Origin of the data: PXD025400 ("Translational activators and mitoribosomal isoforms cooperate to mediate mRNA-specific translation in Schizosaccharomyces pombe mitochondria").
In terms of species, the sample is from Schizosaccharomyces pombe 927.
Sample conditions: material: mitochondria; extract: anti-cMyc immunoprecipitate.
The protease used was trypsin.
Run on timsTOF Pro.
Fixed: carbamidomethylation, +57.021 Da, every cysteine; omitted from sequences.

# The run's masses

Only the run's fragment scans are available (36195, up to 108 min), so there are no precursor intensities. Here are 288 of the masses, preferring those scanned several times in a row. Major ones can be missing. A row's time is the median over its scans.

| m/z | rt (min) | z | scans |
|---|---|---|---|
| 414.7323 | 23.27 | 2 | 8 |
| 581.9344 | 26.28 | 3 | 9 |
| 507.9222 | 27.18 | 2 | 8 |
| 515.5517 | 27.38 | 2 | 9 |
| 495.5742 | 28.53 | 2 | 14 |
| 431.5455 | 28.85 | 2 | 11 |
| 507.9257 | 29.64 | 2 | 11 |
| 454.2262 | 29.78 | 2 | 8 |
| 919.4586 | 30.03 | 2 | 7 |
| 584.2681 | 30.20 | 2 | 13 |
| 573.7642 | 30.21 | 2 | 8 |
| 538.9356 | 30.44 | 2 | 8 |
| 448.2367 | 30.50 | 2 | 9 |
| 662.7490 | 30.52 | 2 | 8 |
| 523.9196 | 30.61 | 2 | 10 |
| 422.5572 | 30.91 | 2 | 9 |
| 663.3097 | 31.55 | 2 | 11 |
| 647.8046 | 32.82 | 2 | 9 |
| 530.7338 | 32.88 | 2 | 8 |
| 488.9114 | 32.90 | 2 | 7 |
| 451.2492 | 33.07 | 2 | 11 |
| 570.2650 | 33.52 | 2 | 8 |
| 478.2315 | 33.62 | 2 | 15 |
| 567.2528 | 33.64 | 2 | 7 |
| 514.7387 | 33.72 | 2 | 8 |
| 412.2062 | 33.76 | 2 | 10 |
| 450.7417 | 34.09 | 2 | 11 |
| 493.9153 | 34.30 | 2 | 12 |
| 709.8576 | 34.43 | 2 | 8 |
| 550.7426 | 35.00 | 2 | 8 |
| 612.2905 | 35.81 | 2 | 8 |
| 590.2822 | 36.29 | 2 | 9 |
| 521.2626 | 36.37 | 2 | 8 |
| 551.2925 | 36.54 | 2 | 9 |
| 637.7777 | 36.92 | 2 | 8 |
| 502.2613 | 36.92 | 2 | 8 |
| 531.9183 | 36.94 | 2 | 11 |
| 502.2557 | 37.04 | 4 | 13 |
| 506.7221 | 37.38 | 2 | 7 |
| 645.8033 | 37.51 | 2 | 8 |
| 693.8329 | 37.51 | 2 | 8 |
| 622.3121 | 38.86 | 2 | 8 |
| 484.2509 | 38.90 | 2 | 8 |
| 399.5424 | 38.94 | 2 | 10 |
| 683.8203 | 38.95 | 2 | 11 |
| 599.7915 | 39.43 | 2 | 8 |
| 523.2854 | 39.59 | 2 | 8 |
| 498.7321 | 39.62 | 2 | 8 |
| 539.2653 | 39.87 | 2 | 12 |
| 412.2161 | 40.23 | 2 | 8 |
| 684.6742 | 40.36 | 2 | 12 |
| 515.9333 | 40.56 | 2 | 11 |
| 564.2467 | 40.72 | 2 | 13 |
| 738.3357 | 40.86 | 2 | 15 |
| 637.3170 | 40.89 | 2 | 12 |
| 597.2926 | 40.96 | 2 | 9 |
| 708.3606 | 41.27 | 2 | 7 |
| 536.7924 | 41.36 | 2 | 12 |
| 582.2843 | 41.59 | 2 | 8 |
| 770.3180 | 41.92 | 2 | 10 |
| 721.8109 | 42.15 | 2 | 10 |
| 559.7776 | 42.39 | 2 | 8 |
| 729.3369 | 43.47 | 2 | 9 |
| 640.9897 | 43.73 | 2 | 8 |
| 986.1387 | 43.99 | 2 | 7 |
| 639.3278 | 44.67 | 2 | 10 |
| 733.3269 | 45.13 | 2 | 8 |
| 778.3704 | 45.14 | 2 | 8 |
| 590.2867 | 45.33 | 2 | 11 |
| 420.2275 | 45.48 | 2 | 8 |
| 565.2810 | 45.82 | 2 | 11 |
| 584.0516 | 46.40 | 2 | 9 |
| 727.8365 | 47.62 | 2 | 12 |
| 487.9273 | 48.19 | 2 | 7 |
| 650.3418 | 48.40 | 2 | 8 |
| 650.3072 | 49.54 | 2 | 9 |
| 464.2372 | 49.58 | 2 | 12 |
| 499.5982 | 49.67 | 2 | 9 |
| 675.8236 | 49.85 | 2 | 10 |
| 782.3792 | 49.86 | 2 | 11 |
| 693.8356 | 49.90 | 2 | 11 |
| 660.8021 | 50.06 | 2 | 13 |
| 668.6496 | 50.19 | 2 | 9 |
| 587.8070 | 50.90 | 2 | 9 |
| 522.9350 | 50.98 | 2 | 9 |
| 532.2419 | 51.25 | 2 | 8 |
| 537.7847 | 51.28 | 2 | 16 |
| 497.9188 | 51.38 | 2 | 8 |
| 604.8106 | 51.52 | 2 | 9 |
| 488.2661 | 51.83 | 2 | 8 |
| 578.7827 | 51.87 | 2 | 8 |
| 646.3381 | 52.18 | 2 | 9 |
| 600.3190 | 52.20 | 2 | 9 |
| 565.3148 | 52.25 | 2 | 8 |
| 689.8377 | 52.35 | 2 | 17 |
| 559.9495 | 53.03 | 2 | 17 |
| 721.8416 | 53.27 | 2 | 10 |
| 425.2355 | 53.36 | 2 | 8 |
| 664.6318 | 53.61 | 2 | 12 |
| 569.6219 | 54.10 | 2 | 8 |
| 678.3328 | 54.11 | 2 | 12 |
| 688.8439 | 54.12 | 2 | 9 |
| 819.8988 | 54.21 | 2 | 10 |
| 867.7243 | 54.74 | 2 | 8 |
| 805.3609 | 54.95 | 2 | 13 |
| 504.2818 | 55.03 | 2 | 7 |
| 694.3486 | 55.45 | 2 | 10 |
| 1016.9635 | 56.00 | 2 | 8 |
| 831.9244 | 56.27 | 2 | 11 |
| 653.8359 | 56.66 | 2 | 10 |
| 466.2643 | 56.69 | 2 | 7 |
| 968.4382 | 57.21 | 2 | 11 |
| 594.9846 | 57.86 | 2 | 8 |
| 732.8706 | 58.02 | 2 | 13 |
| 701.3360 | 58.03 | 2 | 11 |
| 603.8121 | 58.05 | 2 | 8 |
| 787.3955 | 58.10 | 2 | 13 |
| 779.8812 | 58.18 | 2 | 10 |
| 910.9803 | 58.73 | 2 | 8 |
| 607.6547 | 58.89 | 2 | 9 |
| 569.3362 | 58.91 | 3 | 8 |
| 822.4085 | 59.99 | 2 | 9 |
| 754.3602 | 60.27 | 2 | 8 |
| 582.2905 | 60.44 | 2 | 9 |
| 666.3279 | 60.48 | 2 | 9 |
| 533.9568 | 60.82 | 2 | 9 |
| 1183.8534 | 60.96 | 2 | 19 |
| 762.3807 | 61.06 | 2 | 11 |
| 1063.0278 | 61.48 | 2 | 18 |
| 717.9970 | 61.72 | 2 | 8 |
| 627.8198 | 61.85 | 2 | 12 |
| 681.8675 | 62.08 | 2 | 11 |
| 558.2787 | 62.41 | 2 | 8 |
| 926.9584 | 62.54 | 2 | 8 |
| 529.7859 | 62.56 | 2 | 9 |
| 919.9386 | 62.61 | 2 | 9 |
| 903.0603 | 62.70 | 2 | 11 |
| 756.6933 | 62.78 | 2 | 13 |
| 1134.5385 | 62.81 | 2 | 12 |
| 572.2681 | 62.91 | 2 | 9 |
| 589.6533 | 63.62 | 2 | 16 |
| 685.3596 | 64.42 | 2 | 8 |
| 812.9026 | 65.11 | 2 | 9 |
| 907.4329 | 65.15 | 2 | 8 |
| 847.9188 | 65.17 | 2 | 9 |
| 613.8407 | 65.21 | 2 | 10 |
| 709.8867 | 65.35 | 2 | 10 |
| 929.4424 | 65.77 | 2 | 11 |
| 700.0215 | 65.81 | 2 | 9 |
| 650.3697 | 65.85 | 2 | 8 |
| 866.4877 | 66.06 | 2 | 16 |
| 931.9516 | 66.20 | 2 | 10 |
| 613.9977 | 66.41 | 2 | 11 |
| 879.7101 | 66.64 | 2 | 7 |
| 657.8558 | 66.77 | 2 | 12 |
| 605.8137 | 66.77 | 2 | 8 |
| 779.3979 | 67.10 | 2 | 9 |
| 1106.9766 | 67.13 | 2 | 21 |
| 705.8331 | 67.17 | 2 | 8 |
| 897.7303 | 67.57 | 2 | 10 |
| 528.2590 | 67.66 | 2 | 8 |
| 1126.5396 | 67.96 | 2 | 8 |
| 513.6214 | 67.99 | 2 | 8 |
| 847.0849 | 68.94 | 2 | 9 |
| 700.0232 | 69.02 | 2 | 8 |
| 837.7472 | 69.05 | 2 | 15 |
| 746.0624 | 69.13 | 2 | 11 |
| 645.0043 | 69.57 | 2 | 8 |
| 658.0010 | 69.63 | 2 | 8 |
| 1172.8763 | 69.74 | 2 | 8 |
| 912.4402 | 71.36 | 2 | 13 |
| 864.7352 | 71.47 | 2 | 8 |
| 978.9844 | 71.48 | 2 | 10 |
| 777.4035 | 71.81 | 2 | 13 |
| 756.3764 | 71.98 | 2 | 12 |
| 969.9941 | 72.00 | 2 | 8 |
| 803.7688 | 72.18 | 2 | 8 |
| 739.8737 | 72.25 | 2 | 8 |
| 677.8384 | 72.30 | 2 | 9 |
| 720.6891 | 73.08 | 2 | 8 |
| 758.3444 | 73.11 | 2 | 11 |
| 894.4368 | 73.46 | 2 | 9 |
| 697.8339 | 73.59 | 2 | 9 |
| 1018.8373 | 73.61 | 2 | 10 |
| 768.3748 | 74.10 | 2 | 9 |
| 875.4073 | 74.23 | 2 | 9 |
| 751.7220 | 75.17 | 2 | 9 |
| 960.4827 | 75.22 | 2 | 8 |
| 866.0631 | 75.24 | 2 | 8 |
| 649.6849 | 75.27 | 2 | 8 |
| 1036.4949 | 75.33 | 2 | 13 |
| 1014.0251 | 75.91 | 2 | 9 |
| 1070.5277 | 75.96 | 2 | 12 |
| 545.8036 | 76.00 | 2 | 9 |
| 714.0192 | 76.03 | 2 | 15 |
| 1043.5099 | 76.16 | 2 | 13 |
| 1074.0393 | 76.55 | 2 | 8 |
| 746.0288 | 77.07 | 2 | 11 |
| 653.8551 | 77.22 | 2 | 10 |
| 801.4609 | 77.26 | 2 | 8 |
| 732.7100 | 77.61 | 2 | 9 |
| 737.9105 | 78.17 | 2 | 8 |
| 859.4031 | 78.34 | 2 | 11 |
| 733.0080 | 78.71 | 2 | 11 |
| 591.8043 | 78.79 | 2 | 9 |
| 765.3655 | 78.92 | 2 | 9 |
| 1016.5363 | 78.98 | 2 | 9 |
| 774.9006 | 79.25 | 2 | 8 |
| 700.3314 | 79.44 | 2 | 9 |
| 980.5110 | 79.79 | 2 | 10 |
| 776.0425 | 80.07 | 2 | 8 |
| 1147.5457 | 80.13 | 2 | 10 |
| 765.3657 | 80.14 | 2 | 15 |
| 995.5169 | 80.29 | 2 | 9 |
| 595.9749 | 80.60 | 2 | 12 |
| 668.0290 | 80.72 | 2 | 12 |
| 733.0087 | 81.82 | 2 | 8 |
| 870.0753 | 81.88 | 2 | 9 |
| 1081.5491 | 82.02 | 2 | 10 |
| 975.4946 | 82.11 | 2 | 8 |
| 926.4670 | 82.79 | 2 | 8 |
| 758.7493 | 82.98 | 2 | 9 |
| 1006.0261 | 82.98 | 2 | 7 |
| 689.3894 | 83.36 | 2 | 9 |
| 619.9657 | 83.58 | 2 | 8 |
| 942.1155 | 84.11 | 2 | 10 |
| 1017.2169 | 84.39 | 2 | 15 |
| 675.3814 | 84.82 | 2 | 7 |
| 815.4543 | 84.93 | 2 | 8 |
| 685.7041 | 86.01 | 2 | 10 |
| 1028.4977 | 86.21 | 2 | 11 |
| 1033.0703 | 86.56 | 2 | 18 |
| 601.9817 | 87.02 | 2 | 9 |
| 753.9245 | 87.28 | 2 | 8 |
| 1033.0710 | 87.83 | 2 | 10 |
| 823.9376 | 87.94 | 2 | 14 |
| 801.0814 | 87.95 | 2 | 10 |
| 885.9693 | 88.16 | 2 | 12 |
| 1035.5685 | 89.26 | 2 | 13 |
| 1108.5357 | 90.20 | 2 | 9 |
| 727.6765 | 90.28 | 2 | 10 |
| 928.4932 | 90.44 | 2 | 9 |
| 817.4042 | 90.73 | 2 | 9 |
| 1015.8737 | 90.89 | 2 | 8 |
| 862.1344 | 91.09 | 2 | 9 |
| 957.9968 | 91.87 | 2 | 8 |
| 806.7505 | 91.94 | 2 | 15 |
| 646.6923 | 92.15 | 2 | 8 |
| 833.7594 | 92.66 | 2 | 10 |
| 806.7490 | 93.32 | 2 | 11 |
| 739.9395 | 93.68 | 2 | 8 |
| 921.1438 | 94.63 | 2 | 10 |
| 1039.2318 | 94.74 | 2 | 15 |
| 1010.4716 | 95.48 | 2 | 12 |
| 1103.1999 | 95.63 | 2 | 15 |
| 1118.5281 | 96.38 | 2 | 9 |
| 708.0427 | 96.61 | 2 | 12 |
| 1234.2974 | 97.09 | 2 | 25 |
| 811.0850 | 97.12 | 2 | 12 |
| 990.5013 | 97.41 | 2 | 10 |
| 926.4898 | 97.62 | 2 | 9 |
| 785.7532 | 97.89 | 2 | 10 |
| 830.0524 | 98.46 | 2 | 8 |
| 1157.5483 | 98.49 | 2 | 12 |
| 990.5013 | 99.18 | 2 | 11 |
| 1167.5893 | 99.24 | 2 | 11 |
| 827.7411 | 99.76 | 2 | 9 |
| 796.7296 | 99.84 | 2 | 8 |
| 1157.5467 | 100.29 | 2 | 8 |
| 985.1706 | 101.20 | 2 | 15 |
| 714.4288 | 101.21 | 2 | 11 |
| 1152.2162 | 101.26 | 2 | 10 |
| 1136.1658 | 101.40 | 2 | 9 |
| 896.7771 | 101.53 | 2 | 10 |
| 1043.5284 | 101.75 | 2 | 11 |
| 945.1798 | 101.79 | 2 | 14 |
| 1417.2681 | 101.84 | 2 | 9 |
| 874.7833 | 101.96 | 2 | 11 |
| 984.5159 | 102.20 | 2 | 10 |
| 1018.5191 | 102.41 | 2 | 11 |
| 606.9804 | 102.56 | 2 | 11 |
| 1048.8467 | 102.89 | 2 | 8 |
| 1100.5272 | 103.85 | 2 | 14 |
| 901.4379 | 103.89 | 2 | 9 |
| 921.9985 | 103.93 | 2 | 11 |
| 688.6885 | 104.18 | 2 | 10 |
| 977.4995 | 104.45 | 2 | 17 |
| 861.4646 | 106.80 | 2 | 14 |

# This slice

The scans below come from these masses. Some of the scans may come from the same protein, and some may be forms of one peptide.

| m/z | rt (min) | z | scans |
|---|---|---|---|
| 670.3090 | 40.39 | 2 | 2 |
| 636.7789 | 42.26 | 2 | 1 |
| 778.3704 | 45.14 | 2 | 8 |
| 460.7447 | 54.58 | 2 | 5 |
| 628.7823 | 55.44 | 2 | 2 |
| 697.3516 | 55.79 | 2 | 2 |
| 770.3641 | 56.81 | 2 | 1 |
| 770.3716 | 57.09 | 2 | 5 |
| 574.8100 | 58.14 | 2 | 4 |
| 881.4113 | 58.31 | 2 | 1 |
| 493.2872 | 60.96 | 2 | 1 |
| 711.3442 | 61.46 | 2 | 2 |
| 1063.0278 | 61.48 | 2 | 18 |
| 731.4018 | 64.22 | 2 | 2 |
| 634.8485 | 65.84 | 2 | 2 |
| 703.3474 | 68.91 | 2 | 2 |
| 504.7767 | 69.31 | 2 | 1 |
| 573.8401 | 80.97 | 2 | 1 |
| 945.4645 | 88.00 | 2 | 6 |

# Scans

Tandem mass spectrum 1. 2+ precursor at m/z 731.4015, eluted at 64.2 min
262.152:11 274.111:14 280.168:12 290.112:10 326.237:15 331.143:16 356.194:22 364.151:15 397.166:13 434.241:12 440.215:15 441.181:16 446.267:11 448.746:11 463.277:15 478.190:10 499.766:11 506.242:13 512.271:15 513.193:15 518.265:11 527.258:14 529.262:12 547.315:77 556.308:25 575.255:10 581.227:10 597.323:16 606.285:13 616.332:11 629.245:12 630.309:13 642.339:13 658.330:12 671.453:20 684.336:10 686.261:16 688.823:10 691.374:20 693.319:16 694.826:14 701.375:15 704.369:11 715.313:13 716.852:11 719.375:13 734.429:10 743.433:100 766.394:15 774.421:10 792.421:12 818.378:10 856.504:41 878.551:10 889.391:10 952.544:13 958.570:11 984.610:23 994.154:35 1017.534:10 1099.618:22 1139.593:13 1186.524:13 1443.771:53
Best match: TDFNKLPVTLADK [secure]
Matched peaks:
364.151,b3
446.267,y4
478.190,b4
499.766,b9-H2O²⁺
547.315,y5
556.308,b10-H2O²⁺
597.323,int(PVTLAD)
606.285,b5
691.374,a6
701.375,b6-H2O
719.375,b6
743.433,y7
856.504,y8
984.610,y9

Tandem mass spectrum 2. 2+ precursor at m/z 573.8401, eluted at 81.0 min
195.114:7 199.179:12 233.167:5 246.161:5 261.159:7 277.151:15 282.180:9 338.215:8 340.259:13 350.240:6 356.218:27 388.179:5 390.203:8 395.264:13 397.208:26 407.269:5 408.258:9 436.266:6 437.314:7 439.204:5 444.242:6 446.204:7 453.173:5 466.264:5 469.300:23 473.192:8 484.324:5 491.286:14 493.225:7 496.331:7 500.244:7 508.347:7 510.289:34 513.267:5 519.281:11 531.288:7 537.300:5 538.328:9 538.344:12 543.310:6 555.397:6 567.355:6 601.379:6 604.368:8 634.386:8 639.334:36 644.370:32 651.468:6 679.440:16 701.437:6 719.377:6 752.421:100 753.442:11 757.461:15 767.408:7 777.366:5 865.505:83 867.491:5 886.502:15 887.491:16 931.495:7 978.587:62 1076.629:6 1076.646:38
Best match: APLILELYSK [secure]
Matched peaks:
282.180,b3
340.259,int(LIL)
356.218,int(ILE)
395.264,b4
397.208,y3
437.314,int(PLIL)
469.300,int(LILE)
493.225,int(ELYS)
508.347,b5
510.289,y4
519.281,int(LELY)
538.328,y9²⁺
639.334,y5
679.440,int(PLILEL)
752.421,y6
865.505,y7
978.587,y8
Another precursor seems to contribute: IFEILEQVR, 2+, precursor 573.83. Ions: b2 261.159, b3 390.203, y4 531.288, y5 644.370, y6 757.461, y7 886.502

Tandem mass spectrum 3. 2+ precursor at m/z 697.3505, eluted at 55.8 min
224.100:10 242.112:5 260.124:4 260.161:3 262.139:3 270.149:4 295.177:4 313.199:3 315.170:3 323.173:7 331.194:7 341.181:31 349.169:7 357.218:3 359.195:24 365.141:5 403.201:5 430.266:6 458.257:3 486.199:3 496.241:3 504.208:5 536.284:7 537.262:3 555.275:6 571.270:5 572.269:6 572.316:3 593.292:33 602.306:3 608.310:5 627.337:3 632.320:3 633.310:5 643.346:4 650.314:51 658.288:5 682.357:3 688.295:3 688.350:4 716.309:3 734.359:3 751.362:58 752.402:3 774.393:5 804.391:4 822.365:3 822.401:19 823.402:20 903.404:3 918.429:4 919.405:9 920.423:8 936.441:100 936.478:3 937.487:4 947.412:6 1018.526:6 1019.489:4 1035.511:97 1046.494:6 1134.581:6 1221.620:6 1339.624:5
Best match: ATSVVNATGPFSDK [secure]
Matched peaks:
242.112,b3-H2O
260.124,b3
262.139,y2
341.181,b4-H2O
349.169,y3
359.195,b4
403.201,int(TGPF)
430.266,a5
458.257,b5
496.241,y4
555.275,b6-NH3
593.292,y5
602.306,y12-H2O²⁺
643.346,b7
650.314,y6
688.350,precursor-H2O²⁺
751.362,y7
804.391,y8-H2O
822.401,y8
823.402,y8 iso1
918.429,y9-H2O
919.405,y9-NH3
936.441,y9
1035.511,y10
1134.581,y11
1221.620,y12

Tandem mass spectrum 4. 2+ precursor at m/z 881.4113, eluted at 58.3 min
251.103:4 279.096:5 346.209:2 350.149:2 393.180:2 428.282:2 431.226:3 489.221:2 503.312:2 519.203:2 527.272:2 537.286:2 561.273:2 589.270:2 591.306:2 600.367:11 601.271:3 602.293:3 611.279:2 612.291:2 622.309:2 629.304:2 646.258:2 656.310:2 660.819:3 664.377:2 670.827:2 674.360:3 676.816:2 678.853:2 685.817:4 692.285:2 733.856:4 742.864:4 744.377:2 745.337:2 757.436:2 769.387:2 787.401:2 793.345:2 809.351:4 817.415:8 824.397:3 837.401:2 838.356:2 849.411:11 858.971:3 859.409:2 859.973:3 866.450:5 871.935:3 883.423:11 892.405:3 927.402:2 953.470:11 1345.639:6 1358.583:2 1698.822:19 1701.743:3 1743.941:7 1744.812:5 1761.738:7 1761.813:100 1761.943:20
Best match: DYIGGM(ox)GVSSDRFDVK [probable]
Matched peaks:
251.103,a2
279.096,b2
664.377,y5
676.816,y13-H2O²⁺
685.817,y13²⁺
733.856,y14-NH3²⁺
809.351,b8
849.411,y7-NH3
866.450,y7
953.470,y8
1761.813,precursor

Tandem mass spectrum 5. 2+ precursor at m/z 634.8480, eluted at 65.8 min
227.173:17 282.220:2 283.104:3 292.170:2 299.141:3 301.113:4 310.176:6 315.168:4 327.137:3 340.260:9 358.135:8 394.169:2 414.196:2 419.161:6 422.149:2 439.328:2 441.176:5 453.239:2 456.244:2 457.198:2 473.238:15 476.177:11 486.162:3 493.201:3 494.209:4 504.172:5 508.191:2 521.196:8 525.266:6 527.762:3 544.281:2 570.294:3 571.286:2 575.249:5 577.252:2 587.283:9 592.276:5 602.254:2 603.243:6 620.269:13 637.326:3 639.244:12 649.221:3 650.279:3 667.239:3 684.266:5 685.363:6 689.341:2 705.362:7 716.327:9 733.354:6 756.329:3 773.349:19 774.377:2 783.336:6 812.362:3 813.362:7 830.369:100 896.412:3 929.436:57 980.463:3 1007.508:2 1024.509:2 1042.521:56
Best match: LILVGGENYYK [secure]
Matched peaks:
227.173,b2
283.104,int(GEN-H2O)
299.141,int(YY-CO)
301.113,int(GEN)
310.176,y2
327.137,int(YY)
340.260,b3
358.135,int(GGEN)
439.328,b4
441.176,int(NYY)
473.238,y3
587.283,y4
716.327,y5
773.349,y6
812.362,y7-H2O
830.369,y7
929.436,y8
1024.509,y9-H2O
1042.521,y9

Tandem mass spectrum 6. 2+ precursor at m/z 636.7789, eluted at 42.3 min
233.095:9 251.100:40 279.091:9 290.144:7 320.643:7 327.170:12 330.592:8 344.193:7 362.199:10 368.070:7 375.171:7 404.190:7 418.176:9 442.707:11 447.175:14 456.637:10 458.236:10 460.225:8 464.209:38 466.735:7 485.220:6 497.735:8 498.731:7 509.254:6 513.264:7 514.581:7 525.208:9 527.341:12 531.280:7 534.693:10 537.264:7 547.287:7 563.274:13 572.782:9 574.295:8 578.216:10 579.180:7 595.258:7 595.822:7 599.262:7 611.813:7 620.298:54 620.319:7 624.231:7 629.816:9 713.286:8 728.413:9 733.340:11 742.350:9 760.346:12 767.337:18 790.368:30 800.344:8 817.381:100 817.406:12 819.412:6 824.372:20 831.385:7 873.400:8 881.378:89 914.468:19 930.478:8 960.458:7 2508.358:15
Best match: DYIGGM(ox)GVSSDR [secure]
Matched peaks:
251.100,a2
290.144,y2
375.171,y7-H2O²⁺
447.175,y4-NH3
464.209,y4
497.735,y10²⁺
563.274,y5
620.298,y6
767.337,y7
817.381,y9-CH4SO
881.378,y9

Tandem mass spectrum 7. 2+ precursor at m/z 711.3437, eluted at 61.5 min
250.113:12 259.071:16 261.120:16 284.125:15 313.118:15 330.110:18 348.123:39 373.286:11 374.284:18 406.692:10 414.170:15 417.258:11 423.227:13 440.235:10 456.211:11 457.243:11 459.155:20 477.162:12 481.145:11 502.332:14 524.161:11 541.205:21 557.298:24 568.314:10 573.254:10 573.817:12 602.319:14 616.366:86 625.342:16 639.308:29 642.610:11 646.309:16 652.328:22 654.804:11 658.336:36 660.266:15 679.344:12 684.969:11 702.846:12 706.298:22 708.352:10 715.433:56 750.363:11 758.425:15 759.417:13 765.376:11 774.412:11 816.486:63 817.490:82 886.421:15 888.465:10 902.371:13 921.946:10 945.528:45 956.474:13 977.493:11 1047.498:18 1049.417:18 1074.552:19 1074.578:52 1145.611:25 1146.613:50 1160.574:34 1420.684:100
Best match: EM(ox)AEETVNELIK [secure]
Matched peaks:
259.071,b2-H2O
284.125,b3-CH4SO
330.110,b3-H2O
348.123,b3
373.286,y3
459.155,b4-H2O
477.162,b4
502.332,y4
616.366,y5
679.344,precursor-CH4SO²⁺
702.846,precursor-NH3²⁺
715.433,y6
816.486,y7
902.371,b8-H2O
945.528,y8
1049.417,b9
1074.578,y9
1145.611,y10

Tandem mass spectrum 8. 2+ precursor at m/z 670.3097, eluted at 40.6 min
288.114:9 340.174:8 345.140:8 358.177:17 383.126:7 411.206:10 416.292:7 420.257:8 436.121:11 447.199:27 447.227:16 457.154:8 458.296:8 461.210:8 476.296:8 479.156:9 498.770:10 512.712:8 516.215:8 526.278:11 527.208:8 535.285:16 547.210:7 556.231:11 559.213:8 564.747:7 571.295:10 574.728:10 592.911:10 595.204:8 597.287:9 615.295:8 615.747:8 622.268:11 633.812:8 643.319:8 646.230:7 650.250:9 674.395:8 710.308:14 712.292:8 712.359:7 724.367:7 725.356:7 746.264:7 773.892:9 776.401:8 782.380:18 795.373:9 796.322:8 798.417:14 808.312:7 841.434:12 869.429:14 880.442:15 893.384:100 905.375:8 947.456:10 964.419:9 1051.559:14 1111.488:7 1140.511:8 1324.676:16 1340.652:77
Best match: EVFAPSSDASSDK [probable]
Matched peaks:
358.177,b3-H2O
447.199,y9²⁺
447.227,b4
622.268,y6
796.322,y8
893.384,y9
964.419,y10
1111.488,y11

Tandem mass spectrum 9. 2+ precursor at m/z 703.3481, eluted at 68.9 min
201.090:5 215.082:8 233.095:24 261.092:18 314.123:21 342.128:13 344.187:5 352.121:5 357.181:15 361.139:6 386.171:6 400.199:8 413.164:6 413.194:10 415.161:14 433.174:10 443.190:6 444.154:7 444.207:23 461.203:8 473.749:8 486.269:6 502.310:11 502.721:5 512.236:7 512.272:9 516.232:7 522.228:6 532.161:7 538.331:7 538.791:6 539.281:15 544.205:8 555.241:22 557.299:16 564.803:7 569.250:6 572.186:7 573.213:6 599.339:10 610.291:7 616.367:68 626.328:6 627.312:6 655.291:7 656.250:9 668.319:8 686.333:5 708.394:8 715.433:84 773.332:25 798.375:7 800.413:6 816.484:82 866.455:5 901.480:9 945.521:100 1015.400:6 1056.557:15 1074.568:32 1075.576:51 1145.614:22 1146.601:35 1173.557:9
Against scan 7, this peptide measures about 15.99 Da lighter. Recurring here: that scan's y5, y6, y7, y8, y9 and y10.
Best match: EMAEETVNELIK [secure]
Matched peaks:
233.095,a2
261.092,b2
444.207,int(ETVN)
564.803,y10-NH3²⁺
599.339,y5-NH3
616.367,y5
715.433,y6
816.484,y7
945.521,y8
1015.400,b9-H2O
1056.557,y9-H2O
1074.568,y9
1145.614,y10

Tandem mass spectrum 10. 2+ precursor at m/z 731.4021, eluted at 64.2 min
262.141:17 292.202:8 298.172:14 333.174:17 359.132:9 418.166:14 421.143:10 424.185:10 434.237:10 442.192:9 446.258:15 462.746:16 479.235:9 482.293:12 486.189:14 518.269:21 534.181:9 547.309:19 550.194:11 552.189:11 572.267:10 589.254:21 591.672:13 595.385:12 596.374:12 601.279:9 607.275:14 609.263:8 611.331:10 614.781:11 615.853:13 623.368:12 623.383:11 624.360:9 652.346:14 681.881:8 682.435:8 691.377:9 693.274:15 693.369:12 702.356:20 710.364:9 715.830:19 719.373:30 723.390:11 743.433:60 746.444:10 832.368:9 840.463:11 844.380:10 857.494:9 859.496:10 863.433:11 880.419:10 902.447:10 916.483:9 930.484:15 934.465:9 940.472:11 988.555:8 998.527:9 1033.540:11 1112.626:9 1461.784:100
Same precursor as scan 1 and at about the same time. Shared peaks include that scan's b6, y4, y5 and y7.
Best match: TDFNKLPVTLADK [secure]
Matched peaks:
262.141,y2
333.174,y3
446.258,y4
547.309,y5
589.254,b5-NH3
623.368,y11²⁺
691.377,a6
702.356,b6-NH3
719.373,b6
743.433,y7
998.527,b9-H2O

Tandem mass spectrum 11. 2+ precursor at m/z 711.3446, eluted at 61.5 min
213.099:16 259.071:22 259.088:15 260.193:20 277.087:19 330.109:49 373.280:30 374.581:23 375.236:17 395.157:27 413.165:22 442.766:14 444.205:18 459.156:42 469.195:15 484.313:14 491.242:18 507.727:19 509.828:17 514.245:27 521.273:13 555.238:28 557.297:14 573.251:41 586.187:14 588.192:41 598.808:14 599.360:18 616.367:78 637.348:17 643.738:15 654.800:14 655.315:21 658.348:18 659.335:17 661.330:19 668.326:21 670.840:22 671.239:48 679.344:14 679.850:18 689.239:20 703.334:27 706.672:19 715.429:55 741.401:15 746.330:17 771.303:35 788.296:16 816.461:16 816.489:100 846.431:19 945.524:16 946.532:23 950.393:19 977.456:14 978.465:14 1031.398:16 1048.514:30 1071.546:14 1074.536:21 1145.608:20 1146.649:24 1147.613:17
The same precursor as scan 7 and at about the same time. Shared peaks include that scan's y3, y5, y6, y7, y8 and y10.
Best match: EM(ox)AEETVNELIK [secure]
Matched peaks:
259.071,b2-H2O
260.193,y2
277.087,b2
330.109,b3-H2O
373.280,y3
413.165,b4-CH4SO
444.205,int(ETVN)
459.156,b4-H2O
484.313,y4-H2O
588.192,b5-H2O
616.367,y5
679.344,precursor-CH4SO²⁺
679.850,precursor-CH4SO²⁺ iso1
689.239,b6-H2O
715.429,y6
816.489,y7
945.524,y8
1031.398,b9-H2O
1145.608,y10

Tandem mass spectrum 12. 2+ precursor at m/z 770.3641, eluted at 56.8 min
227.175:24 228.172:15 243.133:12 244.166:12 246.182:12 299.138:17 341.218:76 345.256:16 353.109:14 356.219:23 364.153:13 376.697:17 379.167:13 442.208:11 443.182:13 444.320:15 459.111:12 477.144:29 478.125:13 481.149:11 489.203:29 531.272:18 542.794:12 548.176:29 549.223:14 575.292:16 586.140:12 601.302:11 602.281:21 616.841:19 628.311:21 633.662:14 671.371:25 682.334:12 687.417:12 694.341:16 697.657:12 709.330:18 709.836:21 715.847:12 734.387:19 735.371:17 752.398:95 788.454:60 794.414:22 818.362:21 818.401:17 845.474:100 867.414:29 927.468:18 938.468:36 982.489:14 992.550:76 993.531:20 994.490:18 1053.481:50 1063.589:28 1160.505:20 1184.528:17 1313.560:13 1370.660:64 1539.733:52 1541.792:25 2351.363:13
Best match: ILEMDADPQGEPPK [probable]
Matched peaks:
227.175,b2
244.166,y2
341.218,y3
356.219,b3
376.697,y7²⁺
489.203,int(LEMD)
602.281,b5
734.387,y7-H2O
735.371,y7-NH3
752.398,y7
867.414,y8
938.468,y9
1053.481,y10
1184.528,y11
1313.560,y12
1539.733,precursor

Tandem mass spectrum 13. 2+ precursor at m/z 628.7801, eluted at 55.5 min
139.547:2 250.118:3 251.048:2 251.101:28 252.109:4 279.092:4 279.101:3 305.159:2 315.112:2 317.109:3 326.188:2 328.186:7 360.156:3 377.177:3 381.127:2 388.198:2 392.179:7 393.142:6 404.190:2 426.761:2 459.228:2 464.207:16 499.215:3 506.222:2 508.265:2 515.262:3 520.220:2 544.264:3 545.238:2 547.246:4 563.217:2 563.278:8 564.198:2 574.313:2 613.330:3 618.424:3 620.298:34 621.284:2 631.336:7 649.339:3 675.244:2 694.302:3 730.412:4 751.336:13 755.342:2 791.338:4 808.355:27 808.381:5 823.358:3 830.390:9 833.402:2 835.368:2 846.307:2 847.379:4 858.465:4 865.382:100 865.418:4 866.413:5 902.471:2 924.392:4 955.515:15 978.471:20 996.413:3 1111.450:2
Against scan 6, this peptide measures about 16.00 Da lighter. Shared peaks include that scan's y4, y5 and y6. Shifted by that mass: scan 6's y7 to 751.336, y9 to 865.382.
Best match: DYIGGMGVSSDR [secure]
Matched peaks:
251.101,a2
279.101,b2
360.156,y3-NH3
377.177,y3
392.179,b3
464.207,y4
506.222,b5
563.278,y5
620.298,y6
751.336,y7
791.338,y8-NH3
808.355,y8
847.379,y9-H2O
865.382,y9
978.471,y10

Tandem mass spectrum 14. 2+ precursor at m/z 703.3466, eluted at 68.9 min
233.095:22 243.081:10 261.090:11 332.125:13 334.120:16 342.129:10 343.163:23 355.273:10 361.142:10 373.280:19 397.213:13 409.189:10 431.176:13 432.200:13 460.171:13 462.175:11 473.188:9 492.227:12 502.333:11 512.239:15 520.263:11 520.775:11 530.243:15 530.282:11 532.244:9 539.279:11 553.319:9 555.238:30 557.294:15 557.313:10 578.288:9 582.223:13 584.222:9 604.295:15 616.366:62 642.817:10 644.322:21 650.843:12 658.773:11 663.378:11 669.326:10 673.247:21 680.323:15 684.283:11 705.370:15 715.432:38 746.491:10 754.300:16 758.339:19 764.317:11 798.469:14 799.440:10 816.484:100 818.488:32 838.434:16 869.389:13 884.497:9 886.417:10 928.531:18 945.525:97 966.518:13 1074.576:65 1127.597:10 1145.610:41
Same precursor as scan 9 and at about the same time. Recurring here: scan 9's b2, y5, y6, y7, y8, y9 and y10.
Best match: EMAEETVNELIK [secure]
Matched peaks:
233.095,a2
243.081,b2-H2O
261.090,b2
332.125,b3
343.163,int(VNE)
355.273,y3-H2O
373.280,y3
431.176,int(AEET)
502.333,y4
616.366,y5
673.247,b6-H2O
715.432,y6
798.469,y7-H2O
799.440,y7-NH3
816.484,y7
945.525,y8
1074.576,y9
1127.597,y10-H2O
1145.610,y10

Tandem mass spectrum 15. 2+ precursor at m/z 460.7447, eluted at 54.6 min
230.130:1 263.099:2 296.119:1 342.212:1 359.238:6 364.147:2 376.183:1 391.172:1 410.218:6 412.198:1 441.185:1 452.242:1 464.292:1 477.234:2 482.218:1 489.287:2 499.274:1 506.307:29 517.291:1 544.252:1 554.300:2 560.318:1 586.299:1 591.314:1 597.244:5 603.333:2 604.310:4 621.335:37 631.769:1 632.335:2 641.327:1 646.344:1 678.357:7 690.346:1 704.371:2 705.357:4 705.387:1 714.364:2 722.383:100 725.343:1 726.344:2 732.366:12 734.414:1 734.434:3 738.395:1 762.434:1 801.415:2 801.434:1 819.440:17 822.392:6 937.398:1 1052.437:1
Best match: TPTDFLAR [secure]
Matched peaks:
342.212,y3-NH3
359.238,y3
364.147,int(TDF)
410.218,y7²⁺
477.234,int(TDFL)
489.287,y4-NH3
506.307,y4
603.333,y5-H2O
604.310,y5-NH3
621.335,y5
704.371,y6-H2O
705.357,y6-NH3
722.383,y6
801.434,y7-H2O
819.440,y7

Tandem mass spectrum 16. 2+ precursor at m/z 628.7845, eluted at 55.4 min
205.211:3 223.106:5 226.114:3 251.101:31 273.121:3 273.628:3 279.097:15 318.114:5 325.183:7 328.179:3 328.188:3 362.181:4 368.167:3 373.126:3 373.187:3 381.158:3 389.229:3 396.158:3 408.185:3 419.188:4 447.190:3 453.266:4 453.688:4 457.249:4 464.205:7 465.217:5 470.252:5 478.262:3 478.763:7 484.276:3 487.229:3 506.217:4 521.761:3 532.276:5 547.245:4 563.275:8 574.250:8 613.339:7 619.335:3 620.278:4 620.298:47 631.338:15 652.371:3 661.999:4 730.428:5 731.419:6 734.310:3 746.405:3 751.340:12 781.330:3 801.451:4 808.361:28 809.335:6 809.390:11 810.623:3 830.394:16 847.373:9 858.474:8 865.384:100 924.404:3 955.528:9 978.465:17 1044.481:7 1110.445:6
The same precursor as scan 13 and at about the same time. Shared peaks include scan 13's b5, y4, y5, y6, y7, y8, y9 and y10.
Best match: DYIGGMGVSSDR [secure]
Matched peaks:
251.101,a2
273.121,y2-NH3
279.097,b2
464.205,y4
506.217,b5
563.275,y5
620.298,y6
734.310,y7-NH3
751.340,y7
808.361,y8
847.373,y9-H2O
865.384,y9
978.465,y10

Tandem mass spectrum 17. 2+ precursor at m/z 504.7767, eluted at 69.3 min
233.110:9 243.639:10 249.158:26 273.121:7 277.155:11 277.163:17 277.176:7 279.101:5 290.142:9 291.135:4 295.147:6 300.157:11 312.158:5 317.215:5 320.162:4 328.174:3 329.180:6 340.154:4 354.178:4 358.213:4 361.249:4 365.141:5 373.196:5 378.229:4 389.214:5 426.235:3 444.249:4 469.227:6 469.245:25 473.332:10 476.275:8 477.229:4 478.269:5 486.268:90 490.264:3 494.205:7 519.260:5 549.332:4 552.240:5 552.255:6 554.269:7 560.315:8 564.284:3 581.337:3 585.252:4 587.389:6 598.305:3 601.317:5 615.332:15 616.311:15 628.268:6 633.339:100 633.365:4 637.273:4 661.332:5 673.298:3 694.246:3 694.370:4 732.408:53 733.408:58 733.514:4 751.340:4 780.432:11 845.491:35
Best match: YLVFPVDR [secure]
Matched peaks:
243.639,y4²⁺
249.158,a2
273.121,y2-NH3
277.155,b2
290.142,y2
312.158,int(PVD)
358.213,b3-H2O
389.214,y3
469.245,y4-NH3
486.268,y4
615.332,y5-H2O
616.311,y5-NH3
633.339,y5
732.408,y6
845.491,y7

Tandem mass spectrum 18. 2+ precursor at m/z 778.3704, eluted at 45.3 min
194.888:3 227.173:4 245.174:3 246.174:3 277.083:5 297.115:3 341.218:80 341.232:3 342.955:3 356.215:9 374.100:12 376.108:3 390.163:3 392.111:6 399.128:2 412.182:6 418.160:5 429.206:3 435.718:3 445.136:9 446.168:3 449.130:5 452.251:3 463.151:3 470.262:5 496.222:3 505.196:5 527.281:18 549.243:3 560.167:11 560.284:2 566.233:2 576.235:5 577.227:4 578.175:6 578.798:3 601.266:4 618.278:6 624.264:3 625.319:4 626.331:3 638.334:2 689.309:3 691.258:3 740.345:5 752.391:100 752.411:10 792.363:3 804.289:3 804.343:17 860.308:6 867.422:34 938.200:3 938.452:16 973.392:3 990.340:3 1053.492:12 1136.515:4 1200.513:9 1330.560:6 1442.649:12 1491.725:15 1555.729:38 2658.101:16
Relative to scan 12, this peptide measures about 16.01 Da heavier. Recurring here: that scan's b2, b3, y3, y7, y8, y9 and y10.
Best match: ILEM(ox)DADPQGEPPK [secure]
Matched peaks:
227.173,b2
277.083,int(EM(ox))
341.218,y3
356.215,b3
374.100,int(EM(ox)D-H2O)
392.111,int(EM(ox)D)
412.182,int(ADPQ)
449.130,int(M(ox)DAD)
452.251,y4-H2O
463.151,int(EM(ox)DA)
470.262,y4
505.196,int(LEM(ox)D)
527.281,y5
618.278,b5
625.319,b6-CH4SO
689.309,b6
740.345,b7-CH4SO
752.391,y7
804.343,b7
867.422,y8
938.452,y9
1053.492,y10
1136.515,y11-CH4SO
1200.513,y11
1442.649,y13
1555.729,precursor

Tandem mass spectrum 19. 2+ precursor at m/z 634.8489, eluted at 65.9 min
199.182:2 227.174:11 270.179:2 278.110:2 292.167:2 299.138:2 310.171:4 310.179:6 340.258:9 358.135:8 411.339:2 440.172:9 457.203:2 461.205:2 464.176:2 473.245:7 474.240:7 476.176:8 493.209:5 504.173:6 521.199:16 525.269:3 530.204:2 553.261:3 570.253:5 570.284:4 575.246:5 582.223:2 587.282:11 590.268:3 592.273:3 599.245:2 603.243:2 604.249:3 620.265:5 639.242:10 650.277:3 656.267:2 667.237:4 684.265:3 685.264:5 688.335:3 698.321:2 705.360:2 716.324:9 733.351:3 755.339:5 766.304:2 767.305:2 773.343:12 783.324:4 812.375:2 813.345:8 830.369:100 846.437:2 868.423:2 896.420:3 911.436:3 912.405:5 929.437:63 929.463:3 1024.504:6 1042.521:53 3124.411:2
The same precursor as scan 5 and at about the same time. The peaks in common include that scan's y2, y3, y4, y5, y6, y7, y8 and y9.
Best match: LILVGGENYYK [secure]
Matched peaks:
199.182,a2
227.174,b2
270.179,int(LVG)
292.167,y2-H2O
310.179,y2
340.258,b3
358.135,int(GGEN)
464.176,int(GENY)
473.245,y3
570.253,y4-NH3
587.282,y4
698.321,y5-H2O
716.324,y5
755.339,y6-H2O
773.343,y6
813.345,y7-NH3
830.369,y7
911.436,y8-H2O
912.405,y8-NH3
929.437,y8
1024.504,y9-H2O
1042.521,y9

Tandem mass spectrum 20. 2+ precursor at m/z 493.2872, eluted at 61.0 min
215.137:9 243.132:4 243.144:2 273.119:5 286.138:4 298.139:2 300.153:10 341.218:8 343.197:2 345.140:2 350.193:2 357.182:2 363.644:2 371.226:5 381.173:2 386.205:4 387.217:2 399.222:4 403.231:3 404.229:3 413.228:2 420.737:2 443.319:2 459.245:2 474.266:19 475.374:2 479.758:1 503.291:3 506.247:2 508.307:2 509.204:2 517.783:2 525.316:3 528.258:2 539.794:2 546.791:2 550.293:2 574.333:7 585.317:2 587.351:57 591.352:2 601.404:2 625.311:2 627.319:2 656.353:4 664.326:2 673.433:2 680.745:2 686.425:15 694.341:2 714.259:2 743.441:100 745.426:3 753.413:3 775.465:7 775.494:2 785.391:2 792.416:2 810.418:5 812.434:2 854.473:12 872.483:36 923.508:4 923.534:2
Best match: LEGVLAIDR [secure]
Matched peaks:
215.137,a2
243.132,b2
273.119,y2-NH3
286.138,int(EGV)
300.153,b3
341.218,int(GVLA)
371.226,a4
386.205,y3-NH3
399.222,b4
403.231,y3
474.266,y4
587.351,y5
686.425,y6
743.441,y7
854.473,y8-H2O
872.483,y8

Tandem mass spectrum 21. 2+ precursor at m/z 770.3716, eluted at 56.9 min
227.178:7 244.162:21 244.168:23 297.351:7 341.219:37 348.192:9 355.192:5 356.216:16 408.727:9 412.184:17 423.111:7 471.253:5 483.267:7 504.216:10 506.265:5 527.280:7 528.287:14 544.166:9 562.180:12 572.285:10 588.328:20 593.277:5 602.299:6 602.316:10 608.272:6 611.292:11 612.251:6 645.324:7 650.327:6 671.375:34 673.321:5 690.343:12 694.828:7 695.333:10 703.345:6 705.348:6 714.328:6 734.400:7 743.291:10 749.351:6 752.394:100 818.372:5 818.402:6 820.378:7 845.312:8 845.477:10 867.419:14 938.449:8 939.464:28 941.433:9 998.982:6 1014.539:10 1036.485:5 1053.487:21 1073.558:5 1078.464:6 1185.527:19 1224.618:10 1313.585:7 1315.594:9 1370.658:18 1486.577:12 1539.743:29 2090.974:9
Same precursor as scan 12 and at about the same time. Shared peaks include that scan's b3, y2, y3, y7, y8, y9, y10 and y12.
Best match: ILEMDADPQGEPPK [secure]
Matched peaks:
227.178,b2
244.168,y2
341.219,y3
356.216,b3
412.184,int(ADPQ)
527.280,y5
645.324,a6
673.321,b6
752.394,y7
867.419,y8
938.449,y9
1053.487,y10
1313.585,y12
1539.743,precursor

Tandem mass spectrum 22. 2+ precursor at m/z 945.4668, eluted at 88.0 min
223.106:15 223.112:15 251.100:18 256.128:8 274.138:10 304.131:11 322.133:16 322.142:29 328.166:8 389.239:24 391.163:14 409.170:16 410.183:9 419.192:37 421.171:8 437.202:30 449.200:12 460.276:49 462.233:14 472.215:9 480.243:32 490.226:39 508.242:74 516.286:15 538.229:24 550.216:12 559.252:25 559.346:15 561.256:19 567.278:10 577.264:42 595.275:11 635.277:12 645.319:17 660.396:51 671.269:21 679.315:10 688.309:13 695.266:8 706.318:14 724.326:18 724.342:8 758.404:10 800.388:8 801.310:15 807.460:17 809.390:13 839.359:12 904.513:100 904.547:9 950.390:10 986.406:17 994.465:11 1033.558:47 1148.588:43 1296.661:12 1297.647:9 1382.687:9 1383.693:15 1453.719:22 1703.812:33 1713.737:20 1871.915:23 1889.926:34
Best match: SVSYASFDEPFTVAELK [secure]
Matched peaks:
223.106,int(SY-CO)
251.100,int(SY)
256.128,b3-H2O
274.138,b3
304.131,int(SYA-H2O)
322.142,int(SYA)
389.239,y3
409.170,int(SYAS)
419.192,b4-H2O
421.171,int(ASFD)
437.202,b4
460.276,y4
480.243,a5
490.226,b5-H2O
508.242,b5
559.346,y5
567.278,a6
577.264,b6-H2O
595.275,b6
645.319,int(PFTVAE)
660.396,y6
724.326,b7-H2O
800.388,y14-NH3²⁺
807.460,y7
839.359,b8-H2O
904.513,y8
986.406,b9
1033.558,y9
1148.588,y10
1382.687,y12
1383.693,y12 iso1
1453.719,y13
1703.812,y15
1889.926,precursor

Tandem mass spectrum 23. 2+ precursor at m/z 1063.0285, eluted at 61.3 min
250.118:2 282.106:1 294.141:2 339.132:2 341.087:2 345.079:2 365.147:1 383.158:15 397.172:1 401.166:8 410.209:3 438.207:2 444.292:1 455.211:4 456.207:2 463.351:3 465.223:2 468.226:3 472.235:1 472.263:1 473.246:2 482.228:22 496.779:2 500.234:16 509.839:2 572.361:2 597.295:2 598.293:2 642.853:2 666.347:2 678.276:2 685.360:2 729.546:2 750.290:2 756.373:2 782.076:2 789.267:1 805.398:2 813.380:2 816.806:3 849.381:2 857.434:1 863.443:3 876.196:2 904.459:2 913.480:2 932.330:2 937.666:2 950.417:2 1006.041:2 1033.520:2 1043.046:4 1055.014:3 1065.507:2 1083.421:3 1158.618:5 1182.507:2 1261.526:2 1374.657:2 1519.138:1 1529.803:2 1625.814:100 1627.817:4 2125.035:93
Best match: DPSTVPPGTDPTTGETQGLVR [probable]
Matched peaks:
282.106,b3-H2O
383.158,b4-H2O
401.166,b4
444.292,y4
482.228,b5-H2O
500.234,b5
572.361,y5
597.295,b6
756.373,y15-NH3²⁺
904.459,y18-H2O²⁺
913.480,y18²⁺
1158.618,y11
1625.814,y16
2125.035,precursor

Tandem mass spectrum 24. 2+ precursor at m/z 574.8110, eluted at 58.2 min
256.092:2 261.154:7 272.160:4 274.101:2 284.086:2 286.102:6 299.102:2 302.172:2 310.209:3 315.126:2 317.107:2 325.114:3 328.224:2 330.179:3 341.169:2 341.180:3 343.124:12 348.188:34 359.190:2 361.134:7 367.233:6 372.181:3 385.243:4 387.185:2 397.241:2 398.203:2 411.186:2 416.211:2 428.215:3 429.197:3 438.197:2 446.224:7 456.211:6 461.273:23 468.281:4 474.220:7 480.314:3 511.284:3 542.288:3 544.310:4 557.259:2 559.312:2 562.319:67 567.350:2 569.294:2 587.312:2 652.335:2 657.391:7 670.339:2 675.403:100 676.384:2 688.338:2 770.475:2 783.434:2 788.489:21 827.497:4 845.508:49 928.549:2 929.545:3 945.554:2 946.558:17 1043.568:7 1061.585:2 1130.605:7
Best match: SDTGLLTISGGK [secure]
Matched peaks:
256.092,int(DTG-H2O)
261.154,y3
272.160,int(TGL)
274.101,int(DTG)
286.102,b3-H2O
302.172,int(TIS)
328.224,int(LLT)
330.179,y4-H2O
343.124,b4-H2O
348.188,y4
359.190,int(TISG)
361.134,b4
385.243,int(TGLL)
387.185,int(DTGL)
446.224,a5
456.211,b5-H2O
461.273,y5
474.220,b5
544.310,y6-H2O
559.312,a6
562.319,y6
569.294,b6-H2O
587.312,b6
657.391,y7-H2O
670.339,b7-H2O
675.403,y7
770.475,y8-H2O
783.434,b8-H2O
788.489,y8
827.497,y9-H2O
845.508,y9
928.549,y10-H2O
946.558,y10
1043.568,y11-H2O
1061.585,y11

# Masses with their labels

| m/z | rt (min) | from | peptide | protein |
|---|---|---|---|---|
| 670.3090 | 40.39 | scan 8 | EVFAPSSDASSDK | gut2 |
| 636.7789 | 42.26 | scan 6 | DYIGGM(ox)GVSSDR | gut2 |
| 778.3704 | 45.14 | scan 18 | ILEM(ox)DADPQGEPPK | gut2 |
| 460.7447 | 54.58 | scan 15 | TPTDFLAR | gut2 |
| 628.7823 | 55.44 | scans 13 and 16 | DYIGGMGVSSDR | gut2 |
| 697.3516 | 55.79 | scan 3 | ATSVVNATGPFSDK | gut2 |
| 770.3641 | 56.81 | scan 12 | ILEMDADPQGEPPK | gut2 |
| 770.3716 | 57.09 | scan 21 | ILEMDADPQGEPPK | gut2 |
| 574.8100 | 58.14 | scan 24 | SDTGLLTISGGK | gut2 |
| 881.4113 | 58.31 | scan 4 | DYIGGM(ox)GVSSDRFDVK | gut2 |
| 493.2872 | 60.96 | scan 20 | LEGVLAIDR | gut2 |
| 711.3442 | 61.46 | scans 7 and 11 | EM(ox)AEETVNELIK | gut2 |
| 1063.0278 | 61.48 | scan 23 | DPSTVPPGTDPTTGETQGLVR | gut2 |
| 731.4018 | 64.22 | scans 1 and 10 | TDFNKLPVTLADK | gut2 |
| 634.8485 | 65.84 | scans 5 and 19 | LILVGGENYYK | gut2 |
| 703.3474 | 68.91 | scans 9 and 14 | EMAEETVNELIK | gut2 |
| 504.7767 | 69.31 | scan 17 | YLVFPVDR | gut2 |
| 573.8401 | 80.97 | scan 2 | APLILELYSK | gut2 |
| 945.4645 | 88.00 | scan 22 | SVSYASFDEPFTVAELK | gut2 |

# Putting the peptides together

- Scans 1, 2, 3, 4, 5, 6, 7, 8, 9, 10, 11, 12, 13, 14, 15, 16, 17, 18, 19, 20, 21, 22, 23 and 24: 15 peptides of Glycerol-3-phosphate dehydrogenase, mitochondrial (gut2, O14400). These scans cover residues 258-266, 276-303, 385-392, 408-428, 435-446, 452-463, 479-489, 517-569, 579-586 and 629-644 of its 649 residues.